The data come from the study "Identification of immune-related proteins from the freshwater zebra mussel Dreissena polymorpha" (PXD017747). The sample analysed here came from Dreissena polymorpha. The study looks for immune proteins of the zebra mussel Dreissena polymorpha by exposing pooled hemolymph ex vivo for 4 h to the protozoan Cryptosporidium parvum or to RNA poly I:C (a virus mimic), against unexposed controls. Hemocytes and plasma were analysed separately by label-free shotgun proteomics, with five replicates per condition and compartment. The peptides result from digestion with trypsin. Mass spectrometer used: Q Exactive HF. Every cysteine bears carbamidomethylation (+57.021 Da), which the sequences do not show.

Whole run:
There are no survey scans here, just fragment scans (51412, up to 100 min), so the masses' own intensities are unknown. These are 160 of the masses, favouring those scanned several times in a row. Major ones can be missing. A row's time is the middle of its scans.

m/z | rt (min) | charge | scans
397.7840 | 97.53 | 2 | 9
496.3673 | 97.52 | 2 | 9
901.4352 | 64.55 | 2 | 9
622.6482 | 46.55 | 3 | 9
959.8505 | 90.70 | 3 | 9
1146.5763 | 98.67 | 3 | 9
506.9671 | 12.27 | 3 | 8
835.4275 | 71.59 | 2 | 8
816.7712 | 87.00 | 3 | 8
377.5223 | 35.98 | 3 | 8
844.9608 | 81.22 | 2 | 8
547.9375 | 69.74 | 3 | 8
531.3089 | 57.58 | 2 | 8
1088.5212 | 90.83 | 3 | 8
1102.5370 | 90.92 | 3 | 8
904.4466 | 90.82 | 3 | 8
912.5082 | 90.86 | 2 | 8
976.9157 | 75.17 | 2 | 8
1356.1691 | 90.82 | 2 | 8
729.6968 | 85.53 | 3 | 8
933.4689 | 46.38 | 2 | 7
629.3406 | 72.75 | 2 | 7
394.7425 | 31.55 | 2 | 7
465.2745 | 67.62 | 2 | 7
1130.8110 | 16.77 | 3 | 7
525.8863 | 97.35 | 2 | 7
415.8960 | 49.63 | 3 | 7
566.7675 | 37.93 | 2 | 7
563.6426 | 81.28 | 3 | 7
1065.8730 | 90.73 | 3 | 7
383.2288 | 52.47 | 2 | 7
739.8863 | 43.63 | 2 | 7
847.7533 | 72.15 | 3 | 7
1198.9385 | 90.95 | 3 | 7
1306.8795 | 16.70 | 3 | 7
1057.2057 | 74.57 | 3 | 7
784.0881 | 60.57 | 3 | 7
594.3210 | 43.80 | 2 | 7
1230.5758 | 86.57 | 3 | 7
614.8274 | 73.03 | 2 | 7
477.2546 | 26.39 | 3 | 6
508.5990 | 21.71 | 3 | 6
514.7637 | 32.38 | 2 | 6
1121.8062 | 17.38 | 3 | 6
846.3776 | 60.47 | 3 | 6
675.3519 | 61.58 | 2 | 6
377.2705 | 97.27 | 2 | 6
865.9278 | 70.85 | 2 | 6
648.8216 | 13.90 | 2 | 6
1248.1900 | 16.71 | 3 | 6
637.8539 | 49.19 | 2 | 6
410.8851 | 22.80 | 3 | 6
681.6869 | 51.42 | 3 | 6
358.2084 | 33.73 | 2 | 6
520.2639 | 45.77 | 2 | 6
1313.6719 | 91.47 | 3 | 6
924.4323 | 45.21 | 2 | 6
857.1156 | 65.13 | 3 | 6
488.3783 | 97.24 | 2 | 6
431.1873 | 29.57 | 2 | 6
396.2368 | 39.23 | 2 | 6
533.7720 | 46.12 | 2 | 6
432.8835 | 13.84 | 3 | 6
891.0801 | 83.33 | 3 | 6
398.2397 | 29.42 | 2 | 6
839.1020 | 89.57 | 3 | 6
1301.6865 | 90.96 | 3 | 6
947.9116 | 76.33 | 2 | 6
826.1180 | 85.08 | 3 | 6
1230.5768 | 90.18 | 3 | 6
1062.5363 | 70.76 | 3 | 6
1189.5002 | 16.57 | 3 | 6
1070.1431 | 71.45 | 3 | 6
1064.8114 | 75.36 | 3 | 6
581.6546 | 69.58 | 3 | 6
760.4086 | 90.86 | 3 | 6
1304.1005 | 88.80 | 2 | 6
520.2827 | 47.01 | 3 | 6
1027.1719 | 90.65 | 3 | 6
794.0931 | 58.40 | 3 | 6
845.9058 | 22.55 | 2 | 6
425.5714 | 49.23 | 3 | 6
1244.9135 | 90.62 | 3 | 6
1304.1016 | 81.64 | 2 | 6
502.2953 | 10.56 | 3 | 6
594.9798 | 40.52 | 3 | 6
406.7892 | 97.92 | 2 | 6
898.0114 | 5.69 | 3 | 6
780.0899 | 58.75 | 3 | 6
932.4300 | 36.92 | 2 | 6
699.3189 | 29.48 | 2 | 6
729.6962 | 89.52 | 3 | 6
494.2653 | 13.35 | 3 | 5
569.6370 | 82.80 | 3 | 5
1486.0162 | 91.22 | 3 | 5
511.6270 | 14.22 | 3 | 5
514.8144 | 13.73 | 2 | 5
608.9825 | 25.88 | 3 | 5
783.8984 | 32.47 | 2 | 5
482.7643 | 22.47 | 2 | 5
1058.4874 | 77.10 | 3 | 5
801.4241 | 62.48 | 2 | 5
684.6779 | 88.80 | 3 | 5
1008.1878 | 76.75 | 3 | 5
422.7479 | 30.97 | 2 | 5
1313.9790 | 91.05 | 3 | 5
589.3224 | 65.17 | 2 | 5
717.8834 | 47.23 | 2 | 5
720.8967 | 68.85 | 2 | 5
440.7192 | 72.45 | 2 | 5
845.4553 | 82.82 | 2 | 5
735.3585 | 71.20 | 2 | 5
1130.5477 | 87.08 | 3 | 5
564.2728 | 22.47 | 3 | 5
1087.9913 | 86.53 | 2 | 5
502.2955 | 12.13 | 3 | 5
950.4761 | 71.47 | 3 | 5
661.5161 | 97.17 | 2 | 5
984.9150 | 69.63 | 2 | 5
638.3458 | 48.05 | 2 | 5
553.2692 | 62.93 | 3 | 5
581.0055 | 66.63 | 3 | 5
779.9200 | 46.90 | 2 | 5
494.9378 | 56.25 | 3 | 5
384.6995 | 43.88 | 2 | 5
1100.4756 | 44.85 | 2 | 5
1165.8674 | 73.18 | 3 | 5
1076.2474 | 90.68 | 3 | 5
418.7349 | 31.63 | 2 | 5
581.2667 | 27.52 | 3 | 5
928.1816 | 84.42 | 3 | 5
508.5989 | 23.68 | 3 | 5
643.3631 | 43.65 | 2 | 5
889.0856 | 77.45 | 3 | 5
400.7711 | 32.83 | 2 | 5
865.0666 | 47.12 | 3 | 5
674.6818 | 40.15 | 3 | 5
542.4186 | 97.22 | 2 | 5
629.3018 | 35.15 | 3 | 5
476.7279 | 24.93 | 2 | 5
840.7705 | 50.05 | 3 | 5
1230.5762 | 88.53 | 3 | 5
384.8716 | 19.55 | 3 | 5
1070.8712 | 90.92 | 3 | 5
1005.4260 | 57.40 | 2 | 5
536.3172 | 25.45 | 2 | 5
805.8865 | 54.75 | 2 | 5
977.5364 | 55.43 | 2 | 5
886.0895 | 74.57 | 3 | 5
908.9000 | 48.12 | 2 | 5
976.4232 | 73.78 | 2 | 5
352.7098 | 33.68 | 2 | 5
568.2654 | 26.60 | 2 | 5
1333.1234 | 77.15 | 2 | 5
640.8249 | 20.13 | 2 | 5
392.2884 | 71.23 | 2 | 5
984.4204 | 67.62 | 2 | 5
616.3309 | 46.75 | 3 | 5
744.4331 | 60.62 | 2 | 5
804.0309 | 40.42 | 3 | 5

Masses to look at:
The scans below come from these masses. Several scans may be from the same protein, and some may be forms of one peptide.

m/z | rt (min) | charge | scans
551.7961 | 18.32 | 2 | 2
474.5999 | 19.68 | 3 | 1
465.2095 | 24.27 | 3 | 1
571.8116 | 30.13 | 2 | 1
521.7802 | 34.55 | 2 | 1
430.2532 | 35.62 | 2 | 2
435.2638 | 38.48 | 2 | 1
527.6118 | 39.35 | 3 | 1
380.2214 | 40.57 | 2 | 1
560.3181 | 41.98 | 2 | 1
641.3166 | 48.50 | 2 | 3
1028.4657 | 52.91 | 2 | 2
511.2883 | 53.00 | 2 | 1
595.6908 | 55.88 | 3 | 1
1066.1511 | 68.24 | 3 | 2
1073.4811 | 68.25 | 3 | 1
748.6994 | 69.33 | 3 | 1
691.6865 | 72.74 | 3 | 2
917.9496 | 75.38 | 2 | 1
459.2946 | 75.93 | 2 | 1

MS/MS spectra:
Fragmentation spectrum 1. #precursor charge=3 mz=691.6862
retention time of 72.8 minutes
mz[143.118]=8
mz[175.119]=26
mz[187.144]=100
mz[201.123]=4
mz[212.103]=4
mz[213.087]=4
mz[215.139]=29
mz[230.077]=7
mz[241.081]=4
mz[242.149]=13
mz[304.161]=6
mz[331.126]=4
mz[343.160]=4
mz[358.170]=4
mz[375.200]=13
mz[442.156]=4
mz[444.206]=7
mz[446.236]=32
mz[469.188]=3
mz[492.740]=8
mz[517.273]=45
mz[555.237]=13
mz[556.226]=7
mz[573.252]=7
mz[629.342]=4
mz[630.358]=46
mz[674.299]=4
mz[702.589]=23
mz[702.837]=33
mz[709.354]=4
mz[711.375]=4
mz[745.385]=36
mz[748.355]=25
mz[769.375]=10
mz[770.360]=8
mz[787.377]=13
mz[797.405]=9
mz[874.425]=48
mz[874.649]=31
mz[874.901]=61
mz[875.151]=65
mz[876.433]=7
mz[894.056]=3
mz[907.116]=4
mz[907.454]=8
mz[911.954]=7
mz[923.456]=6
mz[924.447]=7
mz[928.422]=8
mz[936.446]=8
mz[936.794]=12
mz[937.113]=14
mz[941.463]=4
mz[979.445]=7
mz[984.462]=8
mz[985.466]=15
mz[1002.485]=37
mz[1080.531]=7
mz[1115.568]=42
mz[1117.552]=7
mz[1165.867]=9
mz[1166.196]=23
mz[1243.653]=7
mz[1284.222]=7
Rank 1: not identified

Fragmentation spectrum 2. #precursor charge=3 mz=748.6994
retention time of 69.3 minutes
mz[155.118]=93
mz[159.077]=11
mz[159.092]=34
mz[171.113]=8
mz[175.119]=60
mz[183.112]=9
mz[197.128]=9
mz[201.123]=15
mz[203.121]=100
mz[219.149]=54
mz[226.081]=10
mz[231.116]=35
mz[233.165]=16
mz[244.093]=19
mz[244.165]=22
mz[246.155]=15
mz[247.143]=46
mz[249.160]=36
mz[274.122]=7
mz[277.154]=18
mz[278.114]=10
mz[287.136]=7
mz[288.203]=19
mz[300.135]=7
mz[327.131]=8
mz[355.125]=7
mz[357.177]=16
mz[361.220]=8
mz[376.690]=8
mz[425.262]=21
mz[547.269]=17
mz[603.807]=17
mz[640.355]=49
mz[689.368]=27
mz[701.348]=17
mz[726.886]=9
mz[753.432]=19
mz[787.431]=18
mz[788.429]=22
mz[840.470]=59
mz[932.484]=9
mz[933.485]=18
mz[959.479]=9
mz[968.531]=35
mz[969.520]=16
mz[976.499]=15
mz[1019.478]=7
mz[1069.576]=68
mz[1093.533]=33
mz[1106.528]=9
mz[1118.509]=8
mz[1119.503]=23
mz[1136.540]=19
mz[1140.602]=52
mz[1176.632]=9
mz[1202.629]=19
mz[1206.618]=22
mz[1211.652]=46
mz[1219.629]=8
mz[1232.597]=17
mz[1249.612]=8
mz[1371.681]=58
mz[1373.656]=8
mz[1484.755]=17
Rank 1: VMSAQNELCAATQSLSQHLR
Confidence: 0.99
Source protein: DCC-interacting protein 13-alpha (DPMN_121040, A0A9D4JP55)
Annotated peaks: 175.119: y1; 288.203: y2; 425.262: y3; 640.355: y5; 753.432: y6; 840.470: y7; 968.531: y8; 1069.576: y9; 1211.652: y11; 1371.681: y12; 1484.755: y13; 231.116: b2; 300.135: b3-H2O; 203.121: a2; 159.077: int(SA); 183.112: int(SL-H2O); 201.123: int(SL); 226.081: int(NE-H2O); 244.093: int(NE); 274.122: int(LC); 287.136: int(SAQ); 357.177: int(NEL)

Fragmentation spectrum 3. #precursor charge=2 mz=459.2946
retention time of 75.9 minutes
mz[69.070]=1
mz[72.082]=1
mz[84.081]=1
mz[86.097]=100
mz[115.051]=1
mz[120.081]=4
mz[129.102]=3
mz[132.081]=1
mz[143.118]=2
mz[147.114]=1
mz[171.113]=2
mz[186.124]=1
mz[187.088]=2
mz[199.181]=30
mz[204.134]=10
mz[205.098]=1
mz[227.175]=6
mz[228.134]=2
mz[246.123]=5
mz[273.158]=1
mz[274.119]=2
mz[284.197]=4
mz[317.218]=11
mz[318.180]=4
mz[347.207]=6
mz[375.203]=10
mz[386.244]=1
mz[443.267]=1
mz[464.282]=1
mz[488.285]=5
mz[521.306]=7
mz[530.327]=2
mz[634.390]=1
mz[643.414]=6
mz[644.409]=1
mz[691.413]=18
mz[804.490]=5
Rank 1: ILGIGFLGK
Confidence: 0.99
Source protein: Mitochondrial proton/calcium exchanger protein (DPMN_163735, A0A9D4ETU7)
Annotated peaks: 147.114: y1; 204.134: y2; 317.218: y3; 464.282: y4; 521.306: y5; 634.390: y6; 691.413: y7; 804.490: y8; 227.175: b2; 284.197: b3; 129.102: y1-H2O; 186.124: y2-H2O; 199.181: a2; 143.118: int(LG-CO); 171.113: int(LG); 205.098: int(GF); 228.134: int(GIG); 318.180: int(IGF); 375.203: int(GIGF); 84.081: Imm-K-NH3; 86.097: Imm-L/I; 120.081: Imm-F

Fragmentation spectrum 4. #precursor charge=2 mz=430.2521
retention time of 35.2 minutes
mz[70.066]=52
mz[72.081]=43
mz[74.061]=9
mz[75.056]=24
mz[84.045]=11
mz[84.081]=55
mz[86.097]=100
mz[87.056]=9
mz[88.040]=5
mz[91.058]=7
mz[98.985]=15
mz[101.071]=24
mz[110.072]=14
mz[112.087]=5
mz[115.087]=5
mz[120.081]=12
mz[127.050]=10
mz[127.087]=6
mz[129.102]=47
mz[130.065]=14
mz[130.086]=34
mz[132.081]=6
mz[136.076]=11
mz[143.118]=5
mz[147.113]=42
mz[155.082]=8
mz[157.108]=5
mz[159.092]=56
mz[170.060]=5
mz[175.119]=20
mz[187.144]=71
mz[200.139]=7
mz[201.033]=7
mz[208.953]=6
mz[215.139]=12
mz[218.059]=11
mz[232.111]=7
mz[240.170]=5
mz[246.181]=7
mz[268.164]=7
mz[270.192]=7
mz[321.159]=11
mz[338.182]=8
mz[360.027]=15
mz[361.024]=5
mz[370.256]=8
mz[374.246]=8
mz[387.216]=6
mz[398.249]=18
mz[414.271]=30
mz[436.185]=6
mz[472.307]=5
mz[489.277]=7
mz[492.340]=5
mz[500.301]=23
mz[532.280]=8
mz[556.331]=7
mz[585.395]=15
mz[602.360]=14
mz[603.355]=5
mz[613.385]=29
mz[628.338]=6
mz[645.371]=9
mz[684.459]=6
Rank 1: TLRENVK
Confidence: 0.30
Annotated peaks: 147.113: y1; 246.181: y2; 645.371: y5; 215.139: b2; 129.102: y1-H2O; 130.086: y1-NH3; 628.338: y5-NH3; 74.061: a1; 187.144: a2; 72.081: Imm-V; 84.045: Imm-E-H2O; 84.081: Imm-K-NH3; 86.097: Imm-L/I; 87.056: Imm-N; 112.087: Imm-R-NH3

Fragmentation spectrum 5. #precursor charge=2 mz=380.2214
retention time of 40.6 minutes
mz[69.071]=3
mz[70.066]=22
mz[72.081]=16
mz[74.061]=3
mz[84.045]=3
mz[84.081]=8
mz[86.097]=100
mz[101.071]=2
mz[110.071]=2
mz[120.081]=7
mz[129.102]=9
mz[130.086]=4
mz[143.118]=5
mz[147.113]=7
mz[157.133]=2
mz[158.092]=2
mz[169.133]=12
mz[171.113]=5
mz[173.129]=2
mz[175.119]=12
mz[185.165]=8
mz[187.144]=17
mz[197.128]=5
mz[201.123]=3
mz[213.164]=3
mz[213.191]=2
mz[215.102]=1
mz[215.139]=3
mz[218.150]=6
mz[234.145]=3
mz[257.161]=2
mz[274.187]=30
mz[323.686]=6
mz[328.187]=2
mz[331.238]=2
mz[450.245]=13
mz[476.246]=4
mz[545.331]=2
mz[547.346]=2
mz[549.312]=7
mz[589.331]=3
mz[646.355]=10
Rank 1: LGLSDVR
Confidence: 0.98
Source protein: TLDc domain-containing protein (DPMN_125132, A0A9D4GXP0)
Annotated peaks: 175.119: y1; 274.187: y2; 476.246: y4; 589.331: y5; 646.355: y6; 171.113: b2; 158.092: y1-NH3; 257.161: y2-NH3; 143.118: a2; 173.129: int(LS-CO); 201.123: int(LS); 215.102: int(DV); 72.081: Imm-V; 86.097: Imm-L/I

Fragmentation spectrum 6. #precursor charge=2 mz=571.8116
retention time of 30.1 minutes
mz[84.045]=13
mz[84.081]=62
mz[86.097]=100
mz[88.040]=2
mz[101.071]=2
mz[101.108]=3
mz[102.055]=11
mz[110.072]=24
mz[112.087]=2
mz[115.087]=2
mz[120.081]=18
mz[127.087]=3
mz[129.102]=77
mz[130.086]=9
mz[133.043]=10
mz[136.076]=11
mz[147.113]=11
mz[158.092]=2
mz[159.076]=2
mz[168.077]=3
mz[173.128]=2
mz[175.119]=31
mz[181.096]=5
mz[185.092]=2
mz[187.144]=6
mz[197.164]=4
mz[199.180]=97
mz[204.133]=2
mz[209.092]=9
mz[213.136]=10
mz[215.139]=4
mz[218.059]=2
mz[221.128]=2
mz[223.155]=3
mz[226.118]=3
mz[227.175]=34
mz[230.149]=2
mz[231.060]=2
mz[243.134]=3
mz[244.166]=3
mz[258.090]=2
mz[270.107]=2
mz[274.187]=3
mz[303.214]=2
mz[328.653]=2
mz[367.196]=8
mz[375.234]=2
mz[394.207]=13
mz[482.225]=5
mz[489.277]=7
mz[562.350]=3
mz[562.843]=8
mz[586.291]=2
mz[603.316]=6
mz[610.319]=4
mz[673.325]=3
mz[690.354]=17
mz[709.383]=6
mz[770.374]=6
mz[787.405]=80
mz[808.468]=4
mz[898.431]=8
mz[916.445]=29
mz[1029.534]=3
Rank 1: LIEPSNNTVR
Confidence: 0.99
Source protein: DCC-interacting protein 13-alpha (DPMN_121040, A0A9D4JP55)
Annotated peaks: 175.119: y1; 274.187: y2; 375.234: y3; 489.277: y4; 603.316: y5; 690.354: y6; 787.405: y7; 394.207: y7++; 916.445: y8; 1029.534: y9; 227.175: b2; 158.092: y1-NH3; 586.291: y5-NH3; 673.325: y6-NH3; 770.374: y7-NH3; 898.431: y8-H2O; 199.180: a2; 185.092: int(PS); 215.139: int(IE-CO); 243.134: int(IE); 84.045: Imm-E-H2O; 86.097: Imm-L/I; 102.055: Imm-E; 112.087: Imm-R-NH3
Another precursor seems to contribute: KIVGCSCVVVKDYGK (3+), giving 147.113: y1; 204.133: y2; 367.196: y3; 482.225: y4; 610.319: y5; 709.383: y6

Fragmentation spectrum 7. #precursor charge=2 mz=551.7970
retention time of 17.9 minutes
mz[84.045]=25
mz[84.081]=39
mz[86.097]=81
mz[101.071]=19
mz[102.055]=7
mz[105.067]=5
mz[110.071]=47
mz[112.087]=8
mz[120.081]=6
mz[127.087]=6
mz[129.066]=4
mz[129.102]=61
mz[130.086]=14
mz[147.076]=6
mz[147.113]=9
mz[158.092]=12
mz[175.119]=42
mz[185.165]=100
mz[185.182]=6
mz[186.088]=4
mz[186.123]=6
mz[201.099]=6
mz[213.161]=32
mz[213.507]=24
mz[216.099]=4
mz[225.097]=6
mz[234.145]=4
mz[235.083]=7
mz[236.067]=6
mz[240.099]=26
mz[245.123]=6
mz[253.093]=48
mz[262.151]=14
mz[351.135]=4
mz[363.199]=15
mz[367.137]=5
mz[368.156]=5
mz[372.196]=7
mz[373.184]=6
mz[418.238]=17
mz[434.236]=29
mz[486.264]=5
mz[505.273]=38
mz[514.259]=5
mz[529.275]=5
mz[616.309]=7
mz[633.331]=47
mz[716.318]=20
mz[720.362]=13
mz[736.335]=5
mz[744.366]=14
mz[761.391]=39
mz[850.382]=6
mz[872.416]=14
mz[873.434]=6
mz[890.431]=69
Rank 1: LVEQQAATSR
Confidence: 0.99
Source protein: Mitochondrial proton/calcium exchanger protein (DPMN_163735, A0A9D4ETU7)
Annotated peaks: 175.119: y1; 262.151: y2; 363.199: y3; 434.236: y4; 505.273: y5; 633.331: y6; 761.391: y7; 890.431: y8; 213.161: b2; 158.092: y1-NH3; 245.123: y2-NH3; 616.309: y6-NH3; 744.366: y7-NH3; 372.196: y7-H2O++; 872.416: y8-H2O; 185.165: a2; 84.045: Imm-E-H2O; 86.097: Imm-L/I; 101.071: Imm-Q; 102.055: Imm-E; 112.087: Imm-R-NH3

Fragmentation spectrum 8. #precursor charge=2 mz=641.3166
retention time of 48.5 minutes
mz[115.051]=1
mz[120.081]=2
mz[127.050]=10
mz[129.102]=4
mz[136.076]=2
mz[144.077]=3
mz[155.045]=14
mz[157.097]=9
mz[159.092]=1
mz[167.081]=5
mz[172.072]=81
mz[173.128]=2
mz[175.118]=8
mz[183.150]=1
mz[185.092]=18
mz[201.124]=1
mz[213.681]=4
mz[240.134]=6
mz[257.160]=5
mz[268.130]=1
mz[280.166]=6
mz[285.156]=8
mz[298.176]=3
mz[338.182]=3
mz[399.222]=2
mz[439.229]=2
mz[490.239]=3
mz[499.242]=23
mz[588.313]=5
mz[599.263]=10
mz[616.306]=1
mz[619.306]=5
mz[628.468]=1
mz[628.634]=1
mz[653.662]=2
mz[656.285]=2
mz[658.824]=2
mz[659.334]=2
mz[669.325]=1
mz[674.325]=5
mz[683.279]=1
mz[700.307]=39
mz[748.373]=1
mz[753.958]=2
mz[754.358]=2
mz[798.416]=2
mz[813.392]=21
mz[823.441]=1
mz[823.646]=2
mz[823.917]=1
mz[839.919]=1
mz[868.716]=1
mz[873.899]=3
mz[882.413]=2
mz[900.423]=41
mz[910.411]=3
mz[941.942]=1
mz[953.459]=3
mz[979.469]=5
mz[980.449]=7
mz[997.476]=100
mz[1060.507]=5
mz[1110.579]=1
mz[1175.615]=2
Rank 1: GNLPSITCTYR
Confidence: 0.99
Source protein: Secreted protein (DPMN_123999, A0A9D4GVC5)
Annotated peaks: 175.118: y1; 338.182: y2; 439.229: y3; 599.263: y4; 700.307: y5; 813.392: y6; 900.423: y7; 997.476: y8; 499.242: y8++; 172.072: b2; 285.156: b3; 683.279: y5-NH3; 882.413: y7-H2O; 979.469: y8-H2O; 980.449: y8-NH3; 490.239: y8-H2O++; 155.045: b2-NH3; 268.130: b3-NH3; 144.077: a2; 257.160: a3; 157.097: int(PS-CO); 167.081: int(PS-H2O); 173.128: int(SI-CO); 185.092: int(PS); 201.124: int(SI); 280.166: int(LPS-H2O); 298.176: int(LPS); 399.222: int(PSIT); 136.076: Imm-Y

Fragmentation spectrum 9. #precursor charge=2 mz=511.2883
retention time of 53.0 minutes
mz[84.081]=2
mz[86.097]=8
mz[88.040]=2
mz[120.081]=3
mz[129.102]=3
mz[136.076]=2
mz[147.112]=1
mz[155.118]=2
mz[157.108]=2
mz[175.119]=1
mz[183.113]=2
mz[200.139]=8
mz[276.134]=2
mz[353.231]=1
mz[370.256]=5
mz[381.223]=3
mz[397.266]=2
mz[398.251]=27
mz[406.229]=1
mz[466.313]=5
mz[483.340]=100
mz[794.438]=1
Rank 1: NIFQISTAK
Confidence: 0.90
Source protein: DCC-interacting protein 13-alpha (DPMN_121040, A0A9D4JP55)
Annotated peaks: 147.112: y1; 406.229: y4; 794.438: y7; 129.102: y1-H2O; 200.139: a2; 84.081: Imm-K-NH3; 86.097: Imm-L/I; 120.081: Imm-F

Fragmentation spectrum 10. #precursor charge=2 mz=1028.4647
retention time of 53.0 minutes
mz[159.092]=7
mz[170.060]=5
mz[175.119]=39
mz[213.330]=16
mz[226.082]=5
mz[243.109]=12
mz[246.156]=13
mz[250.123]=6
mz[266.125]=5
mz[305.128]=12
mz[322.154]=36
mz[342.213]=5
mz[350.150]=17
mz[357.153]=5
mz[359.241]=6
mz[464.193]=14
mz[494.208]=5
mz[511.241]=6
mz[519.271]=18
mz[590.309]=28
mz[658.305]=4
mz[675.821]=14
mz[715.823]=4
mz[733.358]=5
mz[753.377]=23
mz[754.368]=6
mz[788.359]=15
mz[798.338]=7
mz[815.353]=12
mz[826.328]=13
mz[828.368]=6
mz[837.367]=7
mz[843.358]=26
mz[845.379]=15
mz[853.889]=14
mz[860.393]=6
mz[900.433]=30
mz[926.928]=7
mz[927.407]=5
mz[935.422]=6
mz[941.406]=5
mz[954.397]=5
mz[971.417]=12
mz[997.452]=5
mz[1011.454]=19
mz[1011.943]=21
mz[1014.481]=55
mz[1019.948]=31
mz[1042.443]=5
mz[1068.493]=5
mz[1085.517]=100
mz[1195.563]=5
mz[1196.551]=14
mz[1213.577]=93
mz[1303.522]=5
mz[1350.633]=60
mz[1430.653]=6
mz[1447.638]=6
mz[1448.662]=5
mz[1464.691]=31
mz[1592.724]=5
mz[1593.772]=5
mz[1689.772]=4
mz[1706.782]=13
Rank 1: WYNQNHQANFYACLAR
Confidence: 0.99
Source protein: Secreted protein (DPMN_123999, A0A9D4GVC5)
Annotated peaks: 175.119: y1; 246.156: y2; 359.241: y3; 519.271: y4; 590.309: y5; 753.377: y6; 900.433: y7; 1014.481: y8; 1085.517: y9; 1213.577: y10; 1350.633: y11; 675.821: y11++; 1464.691: y12; 1592.724: y13; 1706.782: y14; 853.889: y14++; 935.422: y15++; 350.150: b2; 464.193: b3; 843.358: b6; 971.417: b7; 1042.443: b8; 941.406: b15++; 342.213: y3-NH3; 997.452: y8-NH3; 1068.493: y9-NH3; 1196.551: y10-NH3; 1447.638: y12-NH3; 788.359: y13-NH3++; 1689.772: y14-NH3; 845.379: y14-NH3++; 826.328: b6-NH3; 954.397: b7-NH3; 322.154: a2; 815.353: a6; 1019.948: prec-NH3++; 243.109: int(NQ); 266.125: int(HQ); 357.153: int(NQN); 494.208: int(NQNH); 159.092: Imm-W

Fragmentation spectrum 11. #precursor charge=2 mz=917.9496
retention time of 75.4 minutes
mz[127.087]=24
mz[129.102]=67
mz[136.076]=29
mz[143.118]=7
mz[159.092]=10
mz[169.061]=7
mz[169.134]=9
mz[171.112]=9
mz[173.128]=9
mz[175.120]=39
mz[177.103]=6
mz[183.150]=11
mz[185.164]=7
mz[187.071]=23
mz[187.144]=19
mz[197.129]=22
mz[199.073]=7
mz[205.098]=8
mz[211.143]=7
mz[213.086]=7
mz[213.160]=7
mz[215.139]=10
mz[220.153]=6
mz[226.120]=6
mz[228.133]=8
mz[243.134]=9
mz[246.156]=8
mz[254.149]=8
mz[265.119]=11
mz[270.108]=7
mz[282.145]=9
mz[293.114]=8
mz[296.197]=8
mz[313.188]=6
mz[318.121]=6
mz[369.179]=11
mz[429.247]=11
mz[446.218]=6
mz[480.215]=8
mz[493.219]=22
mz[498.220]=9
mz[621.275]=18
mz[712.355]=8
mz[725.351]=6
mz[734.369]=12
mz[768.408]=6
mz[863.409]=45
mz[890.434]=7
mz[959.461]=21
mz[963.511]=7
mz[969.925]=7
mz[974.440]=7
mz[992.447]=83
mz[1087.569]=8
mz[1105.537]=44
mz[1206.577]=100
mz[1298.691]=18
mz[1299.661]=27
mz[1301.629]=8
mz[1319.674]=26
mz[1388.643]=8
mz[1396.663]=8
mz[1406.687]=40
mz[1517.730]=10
Rank 1: EGIESLTIEELQSACR
Confidence: 0.99
Source protein: Mitochondrial proton/calcium exchanger protein (DPMN_163735, A0A9D4ETU7)
Annotated peaks: 175.120: y1; 493.219: y4; 621.275: y5; 734.369: y6; 863.409: y7; 992.447: y8; 1105.537: y9; 1206.577: y10; 1319.674: y11; 1406.687: y12; 187.071: b2; 318.121: y2-NH3; 974.440: y8-H2O; 1301.629: y11-H2O; 1517.730: y13-H2O; 169.061: b2-H2O; 282.145: b3-H2O; 498.220: b5-H2O; 712.355: b7-H2O; 143.118: int(GI-CO); 171.112: int(GI); 187.144: int(LT-CO); 197.129: int(LT-H2O); 215.139: int(LT); 243.134: int(IE)

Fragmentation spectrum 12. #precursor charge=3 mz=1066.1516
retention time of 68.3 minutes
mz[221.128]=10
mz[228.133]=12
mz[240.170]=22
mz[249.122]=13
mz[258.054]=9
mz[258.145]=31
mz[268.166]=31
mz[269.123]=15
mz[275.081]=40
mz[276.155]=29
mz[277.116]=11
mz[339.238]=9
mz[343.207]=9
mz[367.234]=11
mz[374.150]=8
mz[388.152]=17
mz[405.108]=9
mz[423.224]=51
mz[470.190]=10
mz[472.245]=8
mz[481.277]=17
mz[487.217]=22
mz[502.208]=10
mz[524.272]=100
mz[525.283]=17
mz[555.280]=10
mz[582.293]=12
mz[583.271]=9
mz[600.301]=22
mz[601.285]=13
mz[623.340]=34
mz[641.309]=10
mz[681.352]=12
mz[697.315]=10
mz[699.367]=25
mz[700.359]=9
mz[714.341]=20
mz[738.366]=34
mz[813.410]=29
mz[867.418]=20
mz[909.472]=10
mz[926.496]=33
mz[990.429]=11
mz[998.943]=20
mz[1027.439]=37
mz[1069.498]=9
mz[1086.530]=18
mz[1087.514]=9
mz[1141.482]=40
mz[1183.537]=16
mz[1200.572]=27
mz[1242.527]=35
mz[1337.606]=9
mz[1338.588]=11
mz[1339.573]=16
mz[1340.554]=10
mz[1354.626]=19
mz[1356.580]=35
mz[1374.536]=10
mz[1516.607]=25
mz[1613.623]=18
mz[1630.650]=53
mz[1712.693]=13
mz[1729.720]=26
Rank 1: VLSGDQVNLCNPGIVNCNTNCEDVTFEK
Confidence: 0.99
Source protein: Secreted protein (DPMN_123999, A0A9D4GVC5)
Annotated peaks: 276.155: y2; 423.224: y3; 524.272: y4; 623.340: y5; 738.366: y6; 867.418: y7; 1027.439: y8; 1141.482: y9; 1242.527: y10; 1356.580: y11; 1516.607: y12; 1630.650: y13; 1729.720: y14; 998.943: y17++; 472.245: b5; 600.301: b6; 699.367: b7; 813.410: b8; 926.496: b9; 1086.530: b10; 1200.572: b11; 258.145: y2-H2O; 1613.623: y13-NH3; 1712.693: y14-NH3; 990.429: y17-NH3++; 582.293: b6-H2O; 583.271: b6-NH3; 681.352: b7-H2O; 909.472: b9-NH3; 1069.498: b10-NH3; 1183.537: b11-NH3; 1337.606: b13-NH3; 221.128: int(TF-CO); 228.133: int(QV); 249.122: int(TF); 268.166: int(PGI); 269.123: int(NPG); 275.081: int(CN); 277.116: int(FE); 367.234: int(PGIV); 374.150: int(VNC); 405.108: int(CED); 481.277: int(PGIVN); 502.208: int(NLCN); 641.309: int(PGIVNC)

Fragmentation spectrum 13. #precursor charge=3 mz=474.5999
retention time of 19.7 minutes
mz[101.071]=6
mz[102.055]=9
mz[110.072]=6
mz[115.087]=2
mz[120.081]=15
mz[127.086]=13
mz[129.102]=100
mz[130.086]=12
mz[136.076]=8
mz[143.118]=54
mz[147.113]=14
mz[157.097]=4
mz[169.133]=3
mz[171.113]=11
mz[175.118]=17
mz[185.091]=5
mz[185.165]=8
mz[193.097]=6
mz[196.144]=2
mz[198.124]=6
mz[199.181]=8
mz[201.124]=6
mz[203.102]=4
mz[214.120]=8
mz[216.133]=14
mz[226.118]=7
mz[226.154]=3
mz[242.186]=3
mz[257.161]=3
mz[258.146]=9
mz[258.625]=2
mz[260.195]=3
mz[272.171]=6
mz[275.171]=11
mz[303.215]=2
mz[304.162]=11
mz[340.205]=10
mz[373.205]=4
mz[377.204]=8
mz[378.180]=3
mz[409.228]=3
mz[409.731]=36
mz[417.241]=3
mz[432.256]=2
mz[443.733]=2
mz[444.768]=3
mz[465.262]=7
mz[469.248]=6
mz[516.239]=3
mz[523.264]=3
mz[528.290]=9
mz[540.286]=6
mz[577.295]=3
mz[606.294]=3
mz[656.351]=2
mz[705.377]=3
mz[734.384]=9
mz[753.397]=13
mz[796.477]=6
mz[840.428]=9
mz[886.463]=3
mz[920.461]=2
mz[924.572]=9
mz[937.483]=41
Rank 1: GIVSKPSPQQQPR
Confidence: 0.99
Source protein: DCC-interacting protein 13-alpha (DPMN_121040, A0A9D4JP55)
Annotated peaks: 175.118: y1; 272.171: y2; 528.290: y4; 656.351: y5; 753.397: y6; 377.204: y6++; 840.428: y7; 937.483: y8; 469.248: y8++; 171.113: b2; 920.461: y8-NH3; 143.118: a2; 242.186: a3; 101.071: Imm-Q

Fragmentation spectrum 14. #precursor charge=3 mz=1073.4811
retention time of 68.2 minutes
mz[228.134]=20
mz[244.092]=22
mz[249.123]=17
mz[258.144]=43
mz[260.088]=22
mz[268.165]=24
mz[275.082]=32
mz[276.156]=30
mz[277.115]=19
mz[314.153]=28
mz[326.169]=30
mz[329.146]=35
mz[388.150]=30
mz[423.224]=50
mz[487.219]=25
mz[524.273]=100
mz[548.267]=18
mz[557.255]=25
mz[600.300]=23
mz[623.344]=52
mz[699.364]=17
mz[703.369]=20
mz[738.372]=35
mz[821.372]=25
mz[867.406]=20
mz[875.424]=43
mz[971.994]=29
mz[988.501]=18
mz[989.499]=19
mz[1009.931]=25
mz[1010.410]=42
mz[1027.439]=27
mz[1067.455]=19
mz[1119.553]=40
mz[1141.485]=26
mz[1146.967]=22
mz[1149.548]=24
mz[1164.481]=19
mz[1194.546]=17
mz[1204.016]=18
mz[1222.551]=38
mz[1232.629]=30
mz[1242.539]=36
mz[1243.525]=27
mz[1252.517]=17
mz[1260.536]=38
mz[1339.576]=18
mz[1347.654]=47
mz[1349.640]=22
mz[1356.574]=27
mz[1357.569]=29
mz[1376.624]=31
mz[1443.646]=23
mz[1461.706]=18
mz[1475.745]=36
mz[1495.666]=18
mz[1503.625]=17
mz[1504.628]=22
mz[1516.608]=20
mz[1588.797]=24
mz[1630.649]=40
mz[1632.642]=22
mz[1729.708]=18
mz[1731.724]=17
Rank 1: unknown

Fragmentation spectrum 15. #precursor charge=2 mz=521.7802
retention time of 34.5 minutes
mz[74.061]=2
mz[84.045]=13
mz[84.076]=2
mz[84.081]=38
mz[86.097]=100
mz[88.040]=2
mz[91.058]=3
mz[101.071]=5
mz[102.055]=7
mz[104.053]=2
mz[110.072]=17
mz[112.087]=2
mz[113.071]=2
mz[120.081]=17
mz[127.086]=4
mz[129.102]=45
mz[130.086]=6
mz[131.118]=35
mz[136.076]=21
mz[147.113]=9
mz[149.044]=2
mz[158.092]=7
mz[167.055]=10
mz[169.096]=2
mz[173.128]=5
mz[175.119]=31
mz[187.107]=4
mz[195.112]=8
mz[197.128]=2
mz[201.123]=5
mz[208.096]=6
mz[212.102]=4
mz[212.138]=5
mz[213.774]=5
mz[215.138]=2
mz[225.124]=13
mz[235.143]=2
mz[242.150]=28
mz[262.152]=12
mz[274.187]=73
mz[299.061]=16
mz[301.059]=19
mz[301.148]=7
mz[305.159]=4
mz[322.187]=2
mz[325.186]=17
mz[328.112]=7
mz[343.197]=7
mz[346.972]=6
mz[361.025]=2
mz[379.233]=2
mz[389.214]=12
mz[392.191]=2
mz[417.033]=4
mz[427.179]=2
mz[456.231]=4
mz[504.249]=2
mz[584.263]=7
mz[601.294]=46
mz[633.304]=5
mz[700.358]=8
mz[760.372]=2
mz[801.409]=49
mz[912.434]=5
Rank 1: LQTVPDDVR
Confidence: 0.99
Source protein: Mitochondrial proton/calcium exchanger protein (DPMN_163735, A0A9D4ETU7)
Annotated peaks: 175.119: y1; 274.187: y2; 389.214: y3; 601.294: y5; 301.148: y5++; 700.358: y6; 801.409: y7; 242.150: b2; 343.197: b3; 158.092: y1-NH3; 584.263: y5-NH3; 912.434: y8-NH3; 456.231: y8-H2O++; 225.124: b2-NH3; 325.186: b3-H2O; 173.128: int(TV-CO); 197.128: int(VP); 201.123: int(TV); 328.112: int(PDD); 427.179: int(VPDD); 74.061: Imm-T; 84.045: Imm-Q-NH3; 86.097: Imm-L/I; 88.040: Imm-D; 101.071: Imm-Q; 112.087: Imm-R-NH3

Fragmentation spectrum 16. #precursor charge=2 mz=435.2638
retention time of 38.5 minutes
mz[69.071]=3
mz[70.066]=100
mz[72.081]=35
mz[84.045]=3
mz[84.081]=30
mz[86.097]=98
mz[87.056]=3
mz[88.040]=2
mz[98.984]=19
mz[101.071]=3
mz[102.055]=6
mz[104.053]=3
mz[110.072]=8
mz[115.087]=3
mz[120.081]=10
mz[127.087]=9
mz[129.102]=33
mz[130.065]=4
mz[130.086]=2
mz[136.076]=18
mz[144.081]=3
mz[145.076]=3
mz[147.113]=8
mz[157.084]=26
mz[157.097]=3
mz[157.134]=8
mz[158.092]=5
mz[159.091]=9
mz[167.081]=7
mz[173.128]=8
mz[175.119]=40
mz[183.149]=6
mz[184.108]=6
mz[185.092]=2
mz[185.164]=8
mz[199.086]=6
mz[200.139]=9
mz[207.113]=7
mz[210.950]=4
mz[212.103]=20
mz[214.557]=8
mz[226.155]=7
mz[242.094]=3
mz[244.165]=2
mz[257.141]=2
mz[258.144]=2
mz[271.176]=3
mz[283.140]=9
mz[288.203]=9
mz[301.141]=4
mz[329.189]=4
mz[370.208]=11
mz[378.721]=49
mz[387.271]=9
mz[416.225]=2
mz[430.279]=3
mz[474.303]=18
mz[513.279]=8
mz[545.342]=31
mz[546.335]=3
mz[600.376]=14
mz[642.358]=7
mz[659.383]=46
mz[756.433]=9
Rank 1: IPNASVLR
Confidence: 0.99
Source protein: Mitochondrial proton/calcium exchanger protein (DPMN_163735, A0A9D4ETU7)
Annotated peaks: 175.119: y1; 288.203: y2; 387.271: y3; 474.303: y4; 545.342: y5; 659.383: y6; 756.433: y7; 378.721: y7++; 158.092: y1-NH3; 271.176: y2-NH3; 642.358: y6-NH3; 370.208: y7-NH3++; 183.149: a2; 184.108: int(PN-CO); 212.103: int(PN); 258.144: int(ASV); 283.140: int(PNA); 70.066: Imm-P; 72.081: Imm-V; 86.097: Imm-L/I; 87.056: Imm-N

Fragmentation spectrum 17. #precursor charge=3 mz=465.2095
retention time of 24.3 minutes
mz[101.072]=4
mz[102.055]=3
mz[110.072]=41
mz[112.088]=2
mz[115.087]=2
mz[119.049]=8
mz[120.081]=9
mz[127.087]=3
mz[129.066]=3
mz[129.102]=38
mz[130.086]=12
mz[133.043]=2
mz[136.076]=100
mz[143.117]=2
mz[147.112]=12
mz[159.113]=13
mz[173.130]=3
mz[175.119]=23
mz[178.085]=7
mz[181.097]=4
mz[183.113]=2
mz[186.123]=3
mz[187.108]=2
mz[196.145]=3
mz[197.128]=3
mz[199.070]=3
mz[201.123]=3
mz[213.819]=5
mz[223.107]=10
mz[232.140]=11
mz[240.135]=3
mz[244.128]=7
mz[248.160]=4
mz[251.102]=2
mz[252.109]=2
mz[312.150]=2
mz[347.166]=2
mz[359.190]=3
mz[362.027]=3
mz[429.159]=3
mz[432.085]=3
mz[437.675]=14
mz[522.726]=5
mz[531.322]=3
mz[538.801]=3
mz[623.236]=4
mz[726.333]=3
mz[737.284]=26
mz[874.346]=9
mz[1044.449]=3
Rank 1: YSVGLHNCCQR
Confidence: 0.99
Source protein: DCC-interacting protein 13-alpha (DPMN_121040, A0A9D4JP55)
Annotated peaks: 175.119: y1; 623.236: y4; 737.284: y5; 874.346: y6; 437.675: y6++; 1044.449: y8; 522.726: y8++; 251.102: b2; 429.159: y6-NH3++; 223.107: a2; 159.113: int(SV-CO); 187.108: int(SV); 244.128: int(SVG); 252.109: int(HN); 101.072: Imm-Q; 110.072: Imm-H; 112.088: Imm-R-NH3; 133.043: Imm-C(cam); 136.076: Imm-Y

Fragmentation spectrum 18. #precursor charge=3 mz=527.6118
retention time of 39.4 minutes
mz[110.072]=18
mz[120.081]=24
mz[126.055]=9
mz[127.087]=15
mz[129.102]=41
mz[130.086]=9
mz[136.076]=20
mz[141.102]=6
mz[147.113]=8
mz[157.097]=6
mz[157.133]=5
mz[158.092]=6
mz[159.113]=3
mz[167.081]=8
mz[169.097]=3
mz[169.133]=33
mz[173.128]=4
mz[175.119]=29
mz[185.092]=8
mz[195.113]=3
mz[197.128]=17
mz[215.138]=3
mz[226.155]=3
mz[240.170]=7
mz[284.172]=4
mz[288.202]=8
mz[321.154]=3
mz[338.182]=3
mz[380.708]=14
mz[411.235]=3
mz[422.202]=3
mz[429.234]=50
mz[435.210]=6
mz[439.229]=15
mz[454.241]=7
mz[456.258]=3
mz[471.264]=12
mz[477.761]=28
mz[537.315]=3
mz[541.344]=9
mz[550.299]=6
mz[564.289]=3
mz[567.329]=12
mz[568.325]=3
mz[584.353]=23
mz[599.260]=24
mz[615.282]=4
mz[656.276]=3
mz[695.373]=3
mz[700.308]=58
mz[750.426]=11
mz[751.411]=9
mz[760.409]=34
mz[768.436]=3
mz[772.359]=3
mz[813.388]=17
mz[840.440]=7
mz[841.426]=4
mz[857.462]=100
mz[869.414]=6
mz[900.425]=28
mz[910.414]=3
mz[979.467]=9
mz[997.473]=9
Compared with scan 8, the neutral mass is about 299.19 Da heavier. Recurring here: scan 8's y1, y2, y3, y4, y5, y6, y7 and y8. Shifted by that mass: that scan's b2 to 471.264 (b4 here), b3 to 584.353 (b5 here).
Rank 1: KK[Carbamyl]GNLPSITCTYR
Confidence: 0.80
Source protein: Secreted protein (DPMN_123999, A0A9D4GVC5), if the peptide is right
Annotated peaks: 175.119: y1; 338.182: y2; 439.229: y3; 599.260: y4; 700.308: y5; 813.388: y6; 900.425: y7; 997.473: y8; 471.264: b4; 584.353: b5; 768.436: b7; 158.092: y1-NH3; 321.154: y2-NH3; 422.202: y3-NH3; 979.467: y8-H2O; 454.241: b4-NH3; 567.329: b5-NH3; 750.426: b7-H2O; 751.411: b7-NH3; 456.258: int(K[Carbamyl]GNL); 136.076: Imm-Y

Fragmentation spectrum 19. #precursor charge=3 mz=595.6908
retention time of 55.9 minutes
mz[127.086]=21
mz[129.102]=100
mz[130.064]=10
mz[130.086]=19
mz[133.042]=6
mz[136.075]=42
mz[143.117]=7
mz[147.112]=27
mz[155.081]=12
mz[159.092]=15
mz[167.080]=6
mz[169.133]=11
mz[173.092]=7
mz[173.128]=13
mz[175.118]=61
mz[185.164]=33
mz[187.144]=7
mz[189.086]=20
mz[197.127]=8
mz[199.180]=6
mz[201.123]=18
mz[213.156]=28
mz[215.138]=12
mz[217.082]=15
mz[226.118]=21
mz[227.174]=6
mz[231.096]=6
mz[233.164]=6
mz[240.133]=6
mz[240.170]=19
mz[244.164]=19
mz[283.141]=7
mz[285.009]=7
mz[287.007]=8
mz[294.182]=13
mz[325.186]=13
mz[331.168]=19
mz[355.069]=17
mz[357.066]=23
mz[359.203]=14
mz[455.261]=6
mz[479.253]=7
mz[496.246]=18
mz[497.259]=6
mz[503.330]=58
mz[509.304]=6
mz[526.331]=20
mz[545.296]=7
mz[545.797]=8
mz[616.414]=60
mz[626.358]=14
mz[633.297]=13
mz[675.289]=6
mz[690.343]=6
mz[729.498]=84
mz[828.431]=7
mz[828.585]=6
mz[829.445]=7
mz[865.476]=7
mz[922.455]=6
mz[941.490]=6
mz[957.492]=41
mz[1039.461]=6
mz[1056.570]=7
Rank 1: KGNLISTNEVLLSLKR
Confidence: 0.90
Source protein: Mitochondrial proton/calcium exchanger protein (DPMN_163735, A0A9D4ETU7)
Annotated peaks: 175.118: y1; 503.330: y4; 616.414: y5; 729.498: y6; 526.331: b5; 957.492: b9; 479.253: b9++; 1056.570: b10; 283.141: b3-NH3; 509.304: b5-NH3

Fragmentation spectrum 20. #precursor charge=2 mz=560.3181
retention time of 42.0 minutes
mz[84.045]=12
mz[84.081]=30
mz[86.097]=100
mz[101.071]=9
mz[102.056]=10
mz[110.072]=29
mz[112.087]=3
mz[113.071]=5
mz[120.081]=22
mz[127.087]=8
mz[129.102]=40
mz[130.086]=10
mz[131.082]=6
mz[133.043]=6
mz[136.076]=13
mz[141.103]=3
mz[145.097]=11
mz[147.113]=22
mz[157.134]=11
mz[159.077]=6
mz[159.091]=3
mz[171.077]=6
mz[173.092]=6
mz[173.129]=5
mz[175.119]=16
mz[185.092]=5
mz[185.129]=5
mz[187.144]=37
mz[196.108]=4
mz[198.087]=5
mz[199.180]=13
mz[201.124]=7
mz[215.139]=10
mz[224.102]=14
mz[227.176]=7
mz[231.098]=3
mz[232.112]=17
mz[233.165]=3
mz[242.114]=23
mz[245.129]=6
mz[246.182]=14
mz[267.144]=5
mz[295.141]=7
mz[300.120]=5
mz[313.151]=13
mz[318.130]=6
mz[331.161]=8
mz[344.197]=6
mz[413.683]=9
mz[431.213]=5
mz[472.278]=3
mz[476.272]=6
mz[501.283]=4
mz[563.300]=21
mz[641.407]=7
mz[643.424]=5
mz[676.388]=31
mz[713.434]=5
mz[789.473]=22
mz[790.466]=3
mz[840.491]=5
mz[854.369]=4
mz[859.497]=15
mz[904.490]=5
Rank 1: GTTAILSTEVK
Confidence: 0.99
Source protein: proteasome endopeptidase complex (DPMN_149697, A0A9D4J2N7)
Annotated peaks: 147.113: y1; 246.182: y2; 476.272: y4; 563.300: y5; 676.388: y6; 789.473: y7; 159.077: b2; 331.161: b4; 129.102: y1-H2O; 130.086: y1-NH3; 472.278: y9-H2O++; 242.114: b3-H2O; 313.151: b4-H2O; 131.082: a2; 300.120: int(STE-H2O); 318.130: int(STE); 431.213: int(LSTE); 84.045: Imm-E-H2O; 84.081: Imm-K-NH3; 86.097: Imm-L/I; 102.056: Imm-E

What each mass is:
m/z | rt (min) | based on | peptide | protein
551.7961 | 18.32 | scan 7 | LVEQQAATSR | Mitochondrial proton/calcium exchanger protein (A0A9D4ETU7)
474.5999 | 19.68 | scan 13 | GIVSKPSPQQQPR | DCC-interacting protein 13-alpha (A0A9D4JP55)
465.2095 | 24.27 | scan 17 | YSVGLHNCCQR | DCC-interacting protein 13-alpha (A0A9D4JP55)
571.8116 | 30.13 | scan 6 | LIEPSNNTVR | DCC-interacting protein 13-alpha (A0A9D4JP55)
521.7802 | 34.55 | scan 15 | LQTVPDDVR | Mitochondrial proton/calcium exchanger protein (A0A9D4ETU7)
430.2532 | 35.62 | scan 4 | TLRENVK (only a guess) | -
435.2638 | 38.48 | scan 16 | IPNASVLR | Mitochondrial proton/calcium exchanger protein (A0A9D4ETU7)
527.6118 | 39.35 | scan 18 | KK[Carbamyl]GNLPSITCTYR (uncertain) | Secreted protein (A0A9D4GVC5), if the peptide is right
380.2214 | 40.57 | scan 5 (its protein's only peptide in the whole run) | LGLSDVR | TLDc domain-containing protein (A0A9D4GXP0) (rests on one peptide)
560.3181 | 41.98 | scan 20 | GTTAILSTEVK | proteasome endopeptidase complex (A0A9D4J2N7)
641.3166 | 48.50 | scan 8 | GNLPSITCTYR | Secreted protein (A0A9D4GVC5)
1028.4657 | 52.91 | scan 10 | WYNQNHQANFYACLAR | Secreted protein (A0A9D4GVC5)
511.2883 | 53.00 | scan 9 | NIFQISTAK | DCC-interacting protein 13-alpha (A0A9D4JP55)
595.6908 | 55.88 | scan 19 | KGNLISTNEVLLSLKR | Mitochondrial proton/calcium exchanger protein (A0A9D4ETU7)
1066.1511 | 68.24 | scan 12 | VLSGDQVNLCNPGIVNCNTNCEDVTFEK | Secreted protein (A0A9D4GVC5)
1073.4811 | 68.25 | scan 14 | unknown | -
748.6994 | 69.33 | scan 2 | VMSAQNELCAATQSLSQHLR | DCC-interacting protein 13-alpha (A0A9D4JP55)
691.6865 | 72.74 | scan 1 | unknown | -
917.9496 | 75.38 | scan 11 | EGIESLTIEELQSACR | Mitochondrial proton/calcium exchanger protein (A0A9D4ETU7)
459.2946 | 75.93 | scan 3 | ILGIGFLGK | Mitochondrial proton/calcium exchanger protein (A0A9D4ETU7)

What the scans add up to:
- Scans 2, 6, 9, 13 and 17: 5 peptides of DCC-interacting protein 13-alpha (DPMN_121040, A0A9D4JP55). These scans cover residues 32-62, 338-346, 380-392 and 549-558 of its 643 residues.
- Scans 3, 7, 11, 15, 16 and 19: 6 peptides of Mitochondrial proton/calcium exchanger protein (DPMN_163735, A0A9D4ETU7). These scans cover residues 372-388, 408-423, 586-595 and 756-780 of its 865 residues.
- Scans 8, 10 and 12: 3 peptides of Secreted protein (DPMN_123999, A0A9D4GVC5). These scans cover residues 61-71 and 79-122 of its 144 residues. Scan 18 may belong here too.